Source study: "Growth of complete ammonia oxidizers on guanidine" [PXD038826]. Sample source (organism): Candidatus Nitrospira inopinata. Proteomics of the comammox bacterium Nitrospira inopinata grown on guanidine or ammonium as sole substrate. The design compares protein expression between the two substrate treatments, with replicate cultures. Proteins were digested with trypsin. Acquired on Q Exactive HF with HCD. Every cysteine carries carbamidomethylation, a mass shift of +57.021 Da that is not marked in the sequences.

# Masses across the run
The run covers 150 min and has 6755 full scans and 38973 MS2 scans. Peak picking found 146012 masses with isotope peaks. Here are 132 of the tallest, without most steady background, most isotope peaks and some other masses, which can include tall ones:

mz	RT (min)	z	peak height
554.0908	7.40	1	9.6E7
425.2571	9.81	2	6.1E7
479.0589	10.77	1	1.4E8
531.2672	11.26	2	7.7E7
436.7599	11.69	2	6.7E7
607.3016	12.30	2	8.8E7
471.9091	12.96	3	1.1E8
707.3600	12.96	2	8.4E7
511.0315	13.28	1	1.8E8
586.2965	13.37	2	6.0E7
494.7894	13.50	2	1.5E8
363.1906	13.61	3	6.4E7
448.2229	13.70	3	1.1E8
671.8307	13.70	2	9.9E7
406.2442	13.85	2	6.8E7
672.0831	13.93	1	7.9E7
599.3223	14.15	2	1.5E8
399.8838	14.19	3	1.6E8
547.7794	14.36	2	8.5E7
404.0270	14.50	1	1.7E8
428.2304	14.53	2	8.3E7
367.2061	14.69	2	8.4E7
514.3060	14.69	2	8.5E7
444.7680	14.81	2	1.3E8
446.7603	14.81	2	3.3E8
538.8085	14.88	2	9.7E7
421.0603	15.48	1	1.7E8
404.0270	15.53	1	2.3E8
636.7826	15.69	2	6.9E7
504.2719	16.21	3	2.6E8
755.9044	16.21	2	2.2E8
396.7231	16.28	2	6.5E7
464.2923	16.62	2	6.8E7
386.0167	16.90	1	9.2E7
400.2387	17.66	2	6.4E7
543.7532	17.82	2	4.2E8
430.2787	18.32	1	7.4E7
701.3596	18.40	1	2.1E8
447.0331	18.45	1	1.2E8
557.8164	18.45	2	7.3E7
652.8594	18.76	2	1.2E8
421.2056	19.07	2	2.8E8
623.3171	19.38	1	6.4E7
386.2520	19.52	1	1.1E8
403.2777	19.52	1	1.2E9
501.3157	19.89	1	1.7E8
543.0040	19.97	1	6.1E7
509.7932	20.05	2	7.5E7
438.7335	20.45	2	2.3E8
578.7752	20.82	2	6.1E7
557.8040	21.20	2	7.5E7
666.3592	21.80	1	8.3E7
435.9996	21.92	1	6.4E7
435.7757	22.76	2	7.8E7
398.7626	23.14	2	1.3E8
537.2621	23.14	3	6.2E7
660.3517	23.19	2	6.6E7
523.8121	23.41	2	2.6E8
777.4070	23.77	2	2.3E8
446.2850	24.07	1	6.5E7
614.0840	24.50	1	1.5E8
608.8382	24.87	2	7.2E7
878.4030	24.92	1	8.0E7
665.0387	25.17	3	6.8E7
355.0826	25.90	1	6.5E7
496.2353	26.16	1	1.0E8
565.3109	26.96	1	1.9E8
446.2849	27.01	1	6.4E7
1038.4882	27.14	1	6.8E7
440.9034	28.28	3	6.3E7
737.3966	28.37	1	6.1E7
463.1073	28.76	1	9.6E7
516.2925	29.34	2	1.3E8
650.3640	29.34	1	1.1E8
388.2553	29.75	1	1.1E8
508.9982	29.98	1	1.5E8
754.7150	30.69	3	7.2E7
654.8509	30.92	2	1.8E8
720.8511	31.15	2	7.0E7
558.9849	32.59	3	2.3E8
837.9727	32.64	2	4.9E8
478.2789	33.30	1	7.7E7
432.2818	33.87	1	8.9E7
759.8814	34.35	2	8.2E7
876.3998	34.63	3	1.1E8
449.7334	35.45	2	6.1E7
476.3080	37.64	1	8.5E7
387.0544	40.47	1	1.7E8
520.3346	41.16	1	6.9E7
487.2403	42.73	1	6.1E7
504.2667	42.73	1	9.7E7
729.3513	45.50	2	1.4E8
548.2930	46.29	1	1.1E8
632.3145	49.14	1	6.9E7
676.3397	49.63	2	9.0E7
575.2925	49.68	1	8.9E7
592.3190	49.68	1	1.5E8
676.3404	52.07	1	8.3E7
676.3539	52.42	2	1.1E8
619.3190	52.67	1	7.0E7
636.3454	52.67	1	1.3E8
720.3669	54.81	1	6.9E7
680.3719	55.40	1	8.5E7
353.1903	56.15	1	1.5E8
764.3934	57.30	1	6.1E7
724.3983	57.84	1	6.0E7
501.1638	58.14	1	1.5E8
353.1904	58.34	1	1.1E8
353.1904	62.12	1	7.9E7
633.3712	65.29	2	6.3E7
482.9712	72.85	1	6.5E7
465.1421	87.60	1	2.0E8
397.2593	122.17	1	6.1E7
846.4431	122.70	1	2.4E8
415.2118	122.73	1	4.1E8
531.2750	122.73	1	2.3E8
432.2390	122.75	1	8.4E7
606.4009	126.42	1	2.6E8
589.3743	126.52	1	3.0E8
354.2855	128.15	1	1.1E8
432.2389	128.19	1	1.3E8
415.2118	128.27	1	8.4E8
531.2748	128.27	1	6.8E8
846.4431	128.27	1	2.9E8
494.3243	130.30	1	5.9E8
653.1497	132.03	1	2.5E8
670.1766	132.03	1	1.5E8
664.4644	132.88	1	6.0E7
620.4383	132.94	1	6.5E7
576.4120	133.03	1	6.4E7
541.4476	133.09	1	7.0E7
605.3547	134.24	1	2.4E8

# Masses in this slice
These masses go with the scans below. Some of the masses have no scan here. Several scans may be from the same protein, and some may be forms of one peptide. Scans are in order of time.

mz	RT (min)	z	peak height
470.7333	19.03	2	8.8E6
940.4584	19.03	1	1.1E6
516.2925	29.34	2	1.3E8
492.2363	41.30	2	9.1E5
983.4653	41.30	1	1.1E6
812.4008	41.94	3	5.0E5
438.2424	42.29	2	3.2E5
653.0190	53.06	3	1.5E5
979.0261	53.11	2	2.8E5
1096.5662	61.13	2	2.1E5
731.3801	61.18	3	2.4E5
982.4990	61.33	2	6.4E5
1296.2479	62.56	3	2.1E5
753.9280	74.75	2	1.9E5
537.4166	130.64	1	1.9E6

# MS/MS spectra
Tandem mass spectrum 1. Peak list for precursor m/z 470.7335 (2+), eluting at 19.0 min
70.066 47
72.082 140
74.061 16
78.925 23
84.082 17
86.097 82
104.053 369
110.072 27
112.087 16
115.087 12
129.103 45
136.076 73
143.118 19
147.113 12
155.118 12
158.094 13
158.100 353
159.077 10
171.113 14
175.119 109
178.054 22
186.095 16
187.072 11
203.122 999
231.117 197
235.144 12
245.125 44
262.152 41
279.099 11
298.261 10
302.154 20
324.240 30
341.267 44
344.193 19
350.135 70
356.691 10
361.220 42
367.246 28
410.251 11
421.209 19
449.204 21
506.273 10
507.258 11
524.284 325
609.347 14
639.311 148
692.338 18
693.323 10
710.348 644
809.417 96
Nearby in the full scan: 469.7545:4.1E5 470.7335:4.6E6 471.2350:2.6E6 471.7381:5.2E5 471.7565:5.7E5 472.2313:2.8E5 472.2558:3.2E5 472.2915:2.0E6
Proposed peptide: MVADYVSR (very strong, 99%)
From: 2-oxoadipate dioxygenase/decarboxylase (NITINOP_2691, A0A0S4KV38, Candidatus Nitrospira)
Identified fragments: 175.12 = y1 | 262.15 = y2 | 361.22 = y3 | 524.28 = y4 | 639.31 = y5 | 710.35 = y6 | 809.42 = y7 | 231.12 = b2 | 302.15 = b3 | 158.09 = y1-17 | 245.13 = y2-17 | 344.19 = y3-17 | 506.27 = y4-18 | 507.26 = y4-17 | 692.34 = y6-18 | 693.32 = y6-17 | 203.12 = a2 | 143.12 = VA-28 internal | 159.08 = AD-28 internal | 171.11 = VA internal | 187.07 = AD internal | 279.10 = DY internal | 350.14 = ADY internal | 449.20 = VADY internal | 72.08 = imm(V) | 104.05 = imm(M) | 112.09 = imm(R-17) | 136.08 = imm(Y)

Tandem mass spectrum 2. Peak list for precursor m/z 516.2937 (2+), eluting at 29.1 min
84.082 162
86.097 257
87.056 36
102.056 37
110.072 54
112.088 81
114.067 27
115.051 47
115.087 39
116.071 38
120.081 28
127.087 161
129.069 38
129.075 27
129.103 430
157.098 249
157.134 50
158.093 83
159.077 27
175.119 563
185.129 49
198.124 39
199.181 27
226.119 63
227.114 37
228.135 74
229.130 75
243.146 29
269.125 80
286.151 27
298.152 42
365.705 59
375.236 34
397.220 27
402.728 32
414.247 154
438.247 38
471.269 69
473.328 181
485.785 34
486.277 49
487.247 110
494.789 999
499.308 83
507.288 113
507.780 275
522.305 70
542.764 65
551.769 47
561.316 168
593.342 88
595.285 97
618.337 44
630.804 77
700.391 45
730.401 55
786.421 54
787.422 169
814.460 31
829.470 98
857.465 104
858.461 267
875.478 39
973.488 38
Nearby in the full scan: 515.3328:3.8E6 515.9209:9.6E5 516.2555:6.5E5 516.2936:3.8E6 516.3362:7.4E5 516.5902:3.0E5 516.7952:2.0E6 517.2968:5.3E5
Proposed peptide: RVGTGMIAAR (weak, 60%)
From: Putative BioH protein (NITINOP_1693, A0A0S4KQG0, Candidatus Nitrospira), if the peptide is right
Identified fragments: 175.12 = y1 | 561.32 = y5 | 618.34 = y6 | 875.48 = y9 | 438.25 = y9^2 | 414.25 = b4 | 471.27 = b5 | 786.42 = b8 | 857.47 = b9 | 158.09 = y1-17 | 229.13 = y2-17 | 858.46 = y9-17 | 397.22 = b4-17 | 829.47 = a9 | 507.29 = precursor-18^2 | 507.78 = precursor-17^2 | 86.10 = imm(L/I) | 112.09 = imm(R-17)

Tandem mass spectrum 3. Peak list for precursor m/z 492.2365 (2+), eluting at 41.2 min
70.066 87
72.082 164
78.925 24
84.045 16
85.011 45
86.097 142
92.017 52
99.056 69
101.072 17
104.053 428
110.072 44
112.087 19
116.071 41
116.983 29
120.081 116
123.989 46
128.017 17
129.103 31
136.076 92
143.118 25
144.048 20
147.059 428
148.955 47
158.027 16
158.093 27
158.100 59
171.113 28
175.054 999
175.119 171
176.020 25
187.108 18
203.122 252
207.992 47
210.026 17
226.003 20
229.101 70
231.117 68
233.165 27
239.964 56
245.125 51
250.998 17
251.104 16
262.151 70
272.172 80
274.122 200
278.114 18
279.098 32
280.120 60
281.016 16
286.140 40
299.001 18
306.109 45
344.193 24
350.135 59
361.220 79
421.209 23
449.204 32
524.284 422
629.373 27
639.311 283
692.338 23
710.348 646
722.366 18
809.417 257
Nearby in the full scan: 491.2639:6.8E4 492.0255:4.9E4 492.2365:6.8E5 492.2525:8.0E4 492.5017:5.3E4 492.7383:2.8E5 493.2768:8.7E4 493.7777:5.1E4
Relative to scan 1, this peptide measures about 43.01 Da heavier. Shared peaks include that scan's y1, y2, y3, y4, y5, y6 and y7. Moved by the same mass: that scan's b2 to 274.12.
Proposed peptide: (+43.01)-MVADYVSR (strong, 90%)
From: 2-oxoadipate dioxygenase/decarboxylase (NITINOP_2691, A0A0S4KV38, Candidatus Nitrospira)
Identified fragments: 175.12 = y1 | 262.15 = y2 | 361.22 = y3 | 524.28 = y4 | 639.31 = y5 | 710.35 = y6 | 809.42 = y7 | 175.05 = b1 | 274.12 = b2 | 158.09 = y1-17 | 245.13 = y2-17 | 344.19 = y3-17 | 692.34 = y6-18 | 147.06 = a1 | 143.12 = VA-28 internal | 171.11 = VA internal | 187.11 = VS internal | 251.10 = DY-28 internal | 279.10 = DY internal | 286.14 = VAD internal | 350.14 = ADY internal | 449.20 = VADY internal | 72.08 = imm(V) | 104.05 = imm(M) | 112.09 = imm(R-17) | 136.08 = imm(Y)

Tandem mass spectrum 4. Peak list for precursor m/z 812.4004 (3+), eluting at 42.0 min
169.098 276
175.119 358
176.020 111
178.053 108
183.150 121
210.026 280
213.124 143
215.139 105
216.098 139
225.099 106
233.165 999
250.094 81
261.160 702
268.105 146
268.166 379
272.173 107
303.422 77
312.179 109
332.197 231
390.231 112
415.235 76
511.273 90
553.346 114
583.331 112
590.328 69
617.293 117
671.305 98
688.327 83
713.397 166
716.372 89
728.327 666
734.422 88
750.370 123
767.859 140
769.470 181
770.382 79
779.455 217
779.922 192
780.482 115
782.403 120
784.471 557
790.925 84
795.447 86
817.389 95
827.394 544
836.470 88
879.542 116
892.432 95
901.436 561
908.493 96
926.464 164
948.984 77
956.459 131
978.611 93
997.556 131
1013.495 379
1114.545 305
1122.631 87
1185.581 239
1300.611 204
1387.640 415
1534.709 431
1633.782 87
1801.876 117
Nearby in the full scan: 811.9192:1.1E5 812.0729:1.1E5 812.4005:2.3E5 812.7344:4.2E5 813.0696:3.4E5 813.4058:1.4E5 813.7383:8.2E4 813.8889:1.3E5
Proposed peptide: FLASSQPAVFSDATSVVGCQAHR (very strong, 99%)
From: Beta-N-acetylglucosaminidase (nagZ, A0A0S4KNX7, Candidatus Nitrospira)
Identified fragments: 175.12 = y1 | 312.18 = y2 | 511.27 = y4 | 671.31 = y5 | 728.33 = y6 | 827.39 = y7 | 926.46 = y8 | 1013.50 = y9 | 1114.55 = y10 | 1185.58 = y11 | 1300.61 = y12 | 1387.64 = y13 | 1534.71 = y14 | 767.86 = y14^2 | 1633.78 = y15 | 817.39 = y15^2 | 1801.88 = y17 | 901.44 = y17^2 | 261.16 = b2 | 332.20 = b3 | 892.43 = y17-18^2 | 956.46 = y18-18^2 | 617.29 = b6-17 | 233.17 = a2 | 169.10 = PA internal | 216.10 = SQ internal | 268.17 = PAV internal | 415.24 = PAVF internal

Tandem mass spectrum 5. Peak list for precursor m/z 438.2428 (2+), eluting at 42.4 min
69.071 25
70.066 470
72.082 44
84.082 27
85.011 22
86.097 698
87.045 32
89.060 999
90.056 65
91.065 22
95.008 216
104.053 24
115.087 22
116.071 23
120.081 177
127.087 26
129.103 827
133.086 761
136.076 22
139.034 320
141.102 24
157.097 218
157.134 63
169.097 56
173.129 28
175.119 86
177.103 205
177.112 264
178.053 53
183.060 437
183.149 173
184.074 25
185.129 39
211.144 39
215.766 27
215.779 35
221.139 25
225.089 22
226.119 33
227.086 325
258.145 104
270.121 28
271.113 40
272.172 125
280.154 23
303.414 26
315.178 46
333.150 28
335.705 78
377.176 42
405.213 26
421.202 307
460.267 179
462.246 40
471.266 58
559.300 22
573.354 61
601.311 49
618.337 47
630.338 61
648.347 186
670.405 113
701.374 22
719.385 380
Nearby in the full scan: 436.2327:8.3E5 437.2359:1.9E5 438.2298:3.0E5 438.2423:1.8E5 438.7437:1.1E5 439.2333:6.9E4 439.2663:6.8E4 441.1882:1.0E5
Proposed peptide: unidentified

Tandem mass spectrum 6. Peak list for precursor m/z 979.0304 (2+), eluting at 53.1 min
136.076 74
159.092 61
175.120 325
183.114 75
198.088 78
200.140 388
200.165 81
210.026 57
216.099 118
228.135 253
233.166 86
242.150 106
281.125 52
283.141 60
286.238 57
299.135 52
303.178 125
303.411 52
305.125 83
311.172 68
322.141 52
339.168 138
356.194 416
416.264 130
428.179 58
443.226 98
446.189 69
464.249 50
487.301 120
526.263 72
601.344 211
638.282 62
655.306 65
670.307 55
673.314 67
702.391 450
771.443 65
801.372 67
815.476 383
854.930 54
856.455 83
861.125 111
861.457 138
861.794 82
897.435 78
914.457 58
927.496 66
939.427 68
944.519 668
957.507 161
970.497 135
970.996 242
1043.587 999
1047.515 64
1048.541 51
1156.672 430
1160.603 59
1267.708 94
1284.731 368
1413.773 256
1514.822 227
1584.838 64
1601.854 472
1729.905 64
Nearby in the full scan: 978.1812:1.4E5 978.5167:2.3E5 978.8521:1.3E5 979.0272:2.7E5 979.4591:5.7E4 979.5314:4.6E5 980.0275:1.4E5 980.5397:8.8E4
Proposed peptide: NLQSTEQIVELTNALQR (strong, 90%)
From: Beta-N-acetylglucosaminidase (nagZ, A0A0S4KNX7, Candidatus Nitrospira)
Identified fragments: 175.12 = y1 | 303.18 = y2 | 416.26 = y3 | 487.30 = y4 | 601.34 = y5 | 702.39 = y6 | 815.48 = y7 | 944.52 = y8 | 1043.59 = y9 | 1156.67 = y10 | 1284.73 = y11 | 1413.77 = y12 | 1514.82 = y13 | 1601.85 = y14 | 1729.91 = y15 | 228.14 = b2 | 356.19 = b3 | 443.23 = b4 | 673.31 = b6 | 801.37 = b7 | 914.46 = b8 | 927.50 = y8-17 | 464.25 = y8-17^2 | 1267.71 = y11-17 | 1584.84 = y14-17 | 856.46 = y15-18^2 | 339.17 = b3-17 | 526.26 = b5-18 | 655.31 = b6-18 | 897.44 = b8-17 | 200.14 = a2 | 198.09 = QS-18 internal | 216.10 = QS internal | 242.15 = LQ internal | 446.19 = QSTE internal

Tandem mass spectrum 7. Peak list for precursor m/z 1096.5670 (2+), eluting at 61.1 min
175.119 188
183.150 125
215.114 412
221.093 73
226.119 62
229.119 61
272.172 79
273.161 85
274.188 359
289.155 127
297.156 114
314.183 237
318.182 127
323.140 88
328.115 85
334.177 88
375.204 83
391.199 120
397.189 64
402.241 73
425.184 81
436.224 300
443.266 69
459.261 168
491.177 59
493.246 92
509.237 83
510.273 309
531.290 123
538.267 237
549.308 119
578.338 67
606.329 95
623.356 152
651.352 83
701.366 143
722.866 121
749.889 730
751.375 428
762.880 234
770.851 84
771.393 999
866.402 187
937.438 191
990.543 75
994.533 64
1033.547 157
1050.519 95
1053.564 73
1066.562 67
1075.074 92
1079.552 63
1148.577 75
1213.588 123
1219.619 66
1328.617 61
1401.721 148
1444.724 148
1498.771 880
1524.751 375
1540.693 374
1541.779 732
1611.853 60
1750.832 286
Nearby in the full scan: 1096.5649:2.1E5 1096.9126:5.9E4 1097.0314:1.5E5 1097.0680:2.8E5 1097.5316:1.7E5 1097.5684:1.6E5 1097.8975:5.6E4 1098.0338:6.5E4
Proposed peptide: GYLGFLPPQADSLMK(+43.01)STAPR (moderate, 75%)
From: 2-oxoadipate dioxygenase/decarboxylase (NITINOP_2691, A0A0S4KV38, Candidatus Nitrospira), if the peptide is right
Identified fragments: 175.12 = y1 | 272.17 = y2 | 531.29 = y5 | 1033.55 = y9 | 1148.58 = y10 | 1219.62 = y11 | 1444.72 = y13 | 722.87 = y13^2 | 1541.78 = y14 | 771.39 = y14^2 | 221.09 = b2 | 334.18 = b3 | 391.20 = b4 | 538.27 = b5 | 651.35 = b6 | 1524.75 = y14-17 | 762.88 = y14-17^2 | 510.27 = a5 | 623.36 = a6 | 297.16 = PQA internal | 318.18 = LGF internal | 509.24 = PPQAD internal

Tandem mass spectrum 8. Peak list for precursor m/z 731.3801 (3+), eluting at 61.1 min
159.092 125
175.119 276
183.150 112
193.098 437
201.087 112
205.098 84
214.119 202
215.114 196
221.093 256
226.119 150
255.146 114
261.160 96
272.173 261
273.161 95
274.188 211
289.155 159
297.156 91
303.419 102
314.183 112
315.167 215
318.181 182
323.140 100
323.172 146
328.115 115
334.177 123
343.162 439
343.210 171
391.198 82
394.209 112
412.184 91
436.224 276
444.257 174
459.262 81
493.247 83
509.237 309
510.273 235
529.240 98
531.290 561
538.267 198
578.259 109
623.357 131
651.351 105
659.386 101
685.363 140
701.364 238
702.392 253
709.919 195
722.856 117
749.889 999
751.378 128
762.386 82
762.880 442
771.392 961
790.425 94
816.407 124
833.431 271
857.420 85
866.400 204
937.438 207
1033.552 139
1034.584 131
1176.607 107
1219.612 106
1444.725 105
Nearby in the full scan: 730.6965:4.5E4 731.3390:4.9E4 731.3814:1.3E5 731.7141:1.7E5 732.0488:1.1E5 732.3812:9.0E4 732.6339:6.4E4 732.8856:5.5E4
Proposed peptide: GYLGFLPPQADSLMK(+43.01)STAPR (strong, 90%)
From: 2-oxoadipate dioxygenase/decarboxylase (NITINOP_2691, A0A0S4KV38, Candidatus Nitrospira)
Identified fragments: 175.12 = y1 | 272.17 = y2 | 343.21 = y3 | 444.26 = y4 | 531.29 = y5 | 702.39 = y6 | 833.43 = y7 | 1033.55 = y9 | 1219.61 = y11 | 1444.73 = y13 | 771.39 = y14^2 | 221.09 = b2 | 334.18 = b3 | 391.20 = b4 | 538.27 = b5 | 651.35 = b6 | 255.15 = y2-17 | 214.12 = y4-17^2 | 685.36 = y6-17 | 816.41 = y7-17 | 762.39 = y14-18^2 | 762.88 = y14-17^2 | 193.10 = a2 | 510.27 = a5 | 623.36 = a6 | 205.10 = GF internal | 226.12 = PQ internal | 261.16 = FL internal | 297.16 = PQA internal | 318.18 = LGF internal | 323.17 = PPQ internal | 394.21 = PPQA internal | 412.18 = PQAD internal | 509.24 = PPQAD internal

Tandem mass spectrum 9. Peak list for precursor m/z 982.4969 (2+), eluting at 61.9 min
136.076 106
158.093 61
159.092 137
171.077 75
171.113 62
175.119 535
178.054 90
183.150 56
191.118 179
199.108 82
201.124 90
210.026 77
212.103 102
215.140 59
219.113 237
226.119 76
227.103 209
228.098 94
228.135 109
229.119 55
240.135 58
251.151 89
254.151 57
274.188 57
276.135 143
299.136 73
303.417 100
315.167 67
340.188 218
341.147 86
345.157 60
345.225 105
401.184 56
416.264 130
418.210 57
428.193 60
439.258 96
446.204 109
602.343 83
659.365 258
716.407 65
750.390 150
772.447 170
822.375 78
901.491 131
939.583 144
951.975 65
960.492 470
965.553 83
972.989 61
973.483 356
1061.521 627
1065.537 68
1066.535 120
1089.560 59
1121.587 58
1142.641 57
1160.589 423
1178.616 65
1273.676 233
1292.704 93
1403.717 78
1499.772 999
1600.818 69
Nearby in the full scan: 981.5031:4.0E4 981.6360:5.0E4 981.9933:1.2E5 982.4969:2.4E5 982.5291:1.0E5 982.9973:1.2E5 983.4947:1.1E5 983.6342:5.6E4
Proposed peptide: AFGSTPELVCELGWAAVR with an M+1 precursor (very strong, 99%)
From: Beta-N-acetylglucosaminidase (nagZ, A0A0S4KNX7, Candidatus Nitrospira)
Identified fragments: 175.12 = y1 | 274.19 = y2 | 345.23 = y3 | 416.26 = y4 | 602.34 = y5 | 659.37 = y6 | 772.45 = y7 | 901.49 = y8 | 1061.52 = y9 | 1160.59 = y10 | 1273.68 = y11 | 1499.77 = y13 | 750.39 = y13^2 | 1600.82 = y14 | 219.11 = b2 | 276.14 = b3 | 158.09 = y1-17 | 345.16 = b4-18 | 446.20 = b5-18 | 191.12 = a2 | 972.99 = precursor-18^2 | 973.48 = precursor-17^2 | 171.11 = LG internal | 199.11 = TP internal | 227.10 = PE internal | 340.19 = PEL internal | 439.26 = PELV internal | 159.09 = imm(W)

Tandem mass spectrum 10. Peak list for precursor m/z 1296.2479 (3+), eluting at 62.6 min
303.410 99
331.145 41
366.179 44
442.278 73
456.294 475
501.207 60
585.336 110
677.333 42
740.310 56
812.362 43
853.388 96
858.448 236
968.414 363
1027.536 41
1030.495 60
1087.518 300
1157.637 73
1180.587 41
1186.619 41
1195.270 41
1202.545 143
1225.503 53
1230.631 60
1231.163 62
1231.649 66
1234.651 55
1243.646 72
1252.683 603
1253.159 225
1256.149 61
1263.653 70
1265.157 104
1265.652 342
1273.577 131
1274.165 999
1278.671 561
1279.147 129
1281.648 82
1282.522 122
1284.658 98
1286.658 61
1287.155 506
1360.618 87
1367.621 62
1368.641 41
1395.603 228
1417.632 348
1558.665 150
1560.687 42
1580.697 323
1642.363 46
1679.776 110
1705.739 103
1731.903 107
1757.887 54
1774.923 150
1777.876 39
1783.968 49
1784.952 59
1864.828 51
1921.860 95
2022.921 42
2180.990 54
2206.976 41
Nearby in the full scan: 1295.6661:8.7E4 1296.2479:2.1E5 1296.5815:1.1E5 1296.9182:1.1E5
Proposed peptide: DAMAVDHLDPCGIYFGTTGGQVYGSADGGDSWEPIAR with an M+1 precursor (very strong, 99%)
From: Exo-alpha-sialidase (NITINOP_1529, A0A0S4KTI6, Candidatus Nitrospira)
Identified fragments: 456.29 = y4 | 585.34 = y5 | 858.45 = y7 | 1030.50 = y9 | 1087.52 = y10 | 1202.55 = y11 | 1273.58 = y12 | 1360.62 = y13 | 1417.63 = y14 | 1580.70 = y15 | 1679.78 = y16 | 1864.83 = y18 | 1921.86 = y19 | 2022.92 = y20 | 2180.99 = y22 | 740.31 = b7 | 853.39 = b8 | 968.41 = b9 | 1225.50 = b11 | 1282.52 = b12 | 1395.60 = b13 | 1558.67 = b14 | 1705.74 = b15 | 2206.98 = b21 | 331.15 = CGI internal | 366.18 = DHL internal

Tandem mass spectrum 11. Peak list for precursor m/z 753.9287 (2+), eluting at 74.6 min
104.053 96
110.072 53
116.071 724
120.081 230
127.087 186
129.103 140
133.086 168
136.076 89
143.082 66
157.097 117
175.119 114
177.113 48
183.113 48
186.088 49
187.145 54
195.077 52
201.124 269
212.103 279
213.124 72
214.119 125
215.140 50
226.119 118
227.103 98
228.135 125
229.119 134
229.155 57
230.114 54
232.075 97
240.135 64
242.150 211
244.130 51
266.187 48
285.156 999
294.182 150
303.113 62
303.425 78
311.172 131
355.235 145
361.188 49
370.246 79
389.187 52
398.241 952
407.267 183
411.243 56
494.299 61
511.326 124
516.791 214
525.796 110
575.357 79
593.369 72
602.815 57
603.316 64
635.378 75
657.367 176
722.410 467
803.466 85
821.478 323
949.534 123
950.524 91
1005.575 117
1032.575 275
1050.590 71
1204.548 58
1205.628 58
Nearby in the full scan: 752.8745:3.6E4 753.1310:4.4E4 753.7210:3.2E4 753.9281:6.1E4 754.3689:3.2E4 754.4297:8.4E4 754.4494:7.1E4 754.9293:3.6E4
Proposed peptide: DLPPVLSVEVQTLP (strong, 90%)
From: Exo-alpha-sialidase (NITINOP_1529, A0A0S4KTI6, Candidatus Nitrospira)
Identified fragments: 116.07 = y1 | 229.16 = y2 | 229.12 = b2 | 635.38 = b6 | 722.41 = b7 | 821.48 = b8 | 950.52 = b9 | 803.47 = b8-18 | 201.12 = a2 | 294.18 = PPV internal | 407.27 = LPPV internal | 494.30 = PPVLS internal | 593.37 = PPVLSV internal

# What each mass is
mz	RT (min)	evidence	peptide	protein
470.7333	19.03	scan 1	MVADYVSR	2-oxoadipate dioxygenase/decarboxylase (A0A0S4KV38)
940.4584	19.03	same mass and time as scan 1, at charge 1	MVADYVSR	2-oxoadipate dioxygenase/decarboxylase (A0A0S4KV38)
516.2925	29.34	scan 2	RVGTGMIAAR (uncertain)	Putative BioH protein (A0A0S4KQG0), if the peptide is right
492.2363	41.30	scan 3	(+43.01)-MVADYVSR	2-oxoadipate dioxygenase/decarboxylase (A0A0S4KV38)
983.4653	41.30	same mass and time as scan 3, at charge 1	(+43.01)-MVADYVSR	2-oxoadipate dioxygenase/decarboxylase (A0A0S4KV38)
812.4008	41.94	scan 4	FLASSQPAVFSDATSVVGCQAHR	nagZ
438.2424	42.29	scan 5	unlabelled	-
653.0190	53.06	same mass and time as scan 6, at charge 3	NLQSTEQIVELTNALQR	nagZ
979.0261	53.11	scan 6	NLQSTEQIVELTNALQR	nagZ
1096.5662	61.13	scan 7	GYLGFLPPQADSLMK(+43.01)STAPR (uncertain)	2-oxoadipate dioxygenase/decarboxylase (A0A0S4KV38), if the peptide is right
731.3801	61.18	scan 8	GYLGFLPPQADSLMK(+43.01)STAPR	2-oxoadipate dioxygenase/decarboxylase (A0A0S4KV38)
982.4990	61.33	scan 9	AFGSTPELVCELGWAAVR with an M+1 precursor	nagZ
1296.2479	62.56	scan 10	DAMAVDHLDPCGIYFGTTGGQVYGSADGGDSWEPIAR with an M+1 precursor	Exo-alpha-sialidase (A0A0S4KTI6)
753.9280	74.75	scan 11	DLPPVLSVEVQTLP	Exo-alpha-sialidase (A0A0S4KTI6)
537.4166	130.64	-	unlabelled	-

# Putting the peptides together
- Scans 1, 3 and 8: 2 peptides of 2-oxoadipate dioxygenase/decarboxylase (NITINOP_2691, A0A0S4KV38, Candidatus Nitrospira). These scans cover residues 14-21 and 179-198 of its 198 residues. Scan 7 may belong here too.
- Scans 4, 6 and 9: 3 peptides of Beta-N-acetylglucosaminidase (nagZ, A0A0S4KNX7, Candidatus Nitrospira). These scans cover residues 43-59, 141-158 and 327-349 of its 363 residues.
- Scans 10 and 11: 2 peptides of Exo-alpha-sialidase (NITINOP_1529, A0A0S4KTI6, Candidatus Nitrospira). These scans cover residues 344-394 of its 394 residues.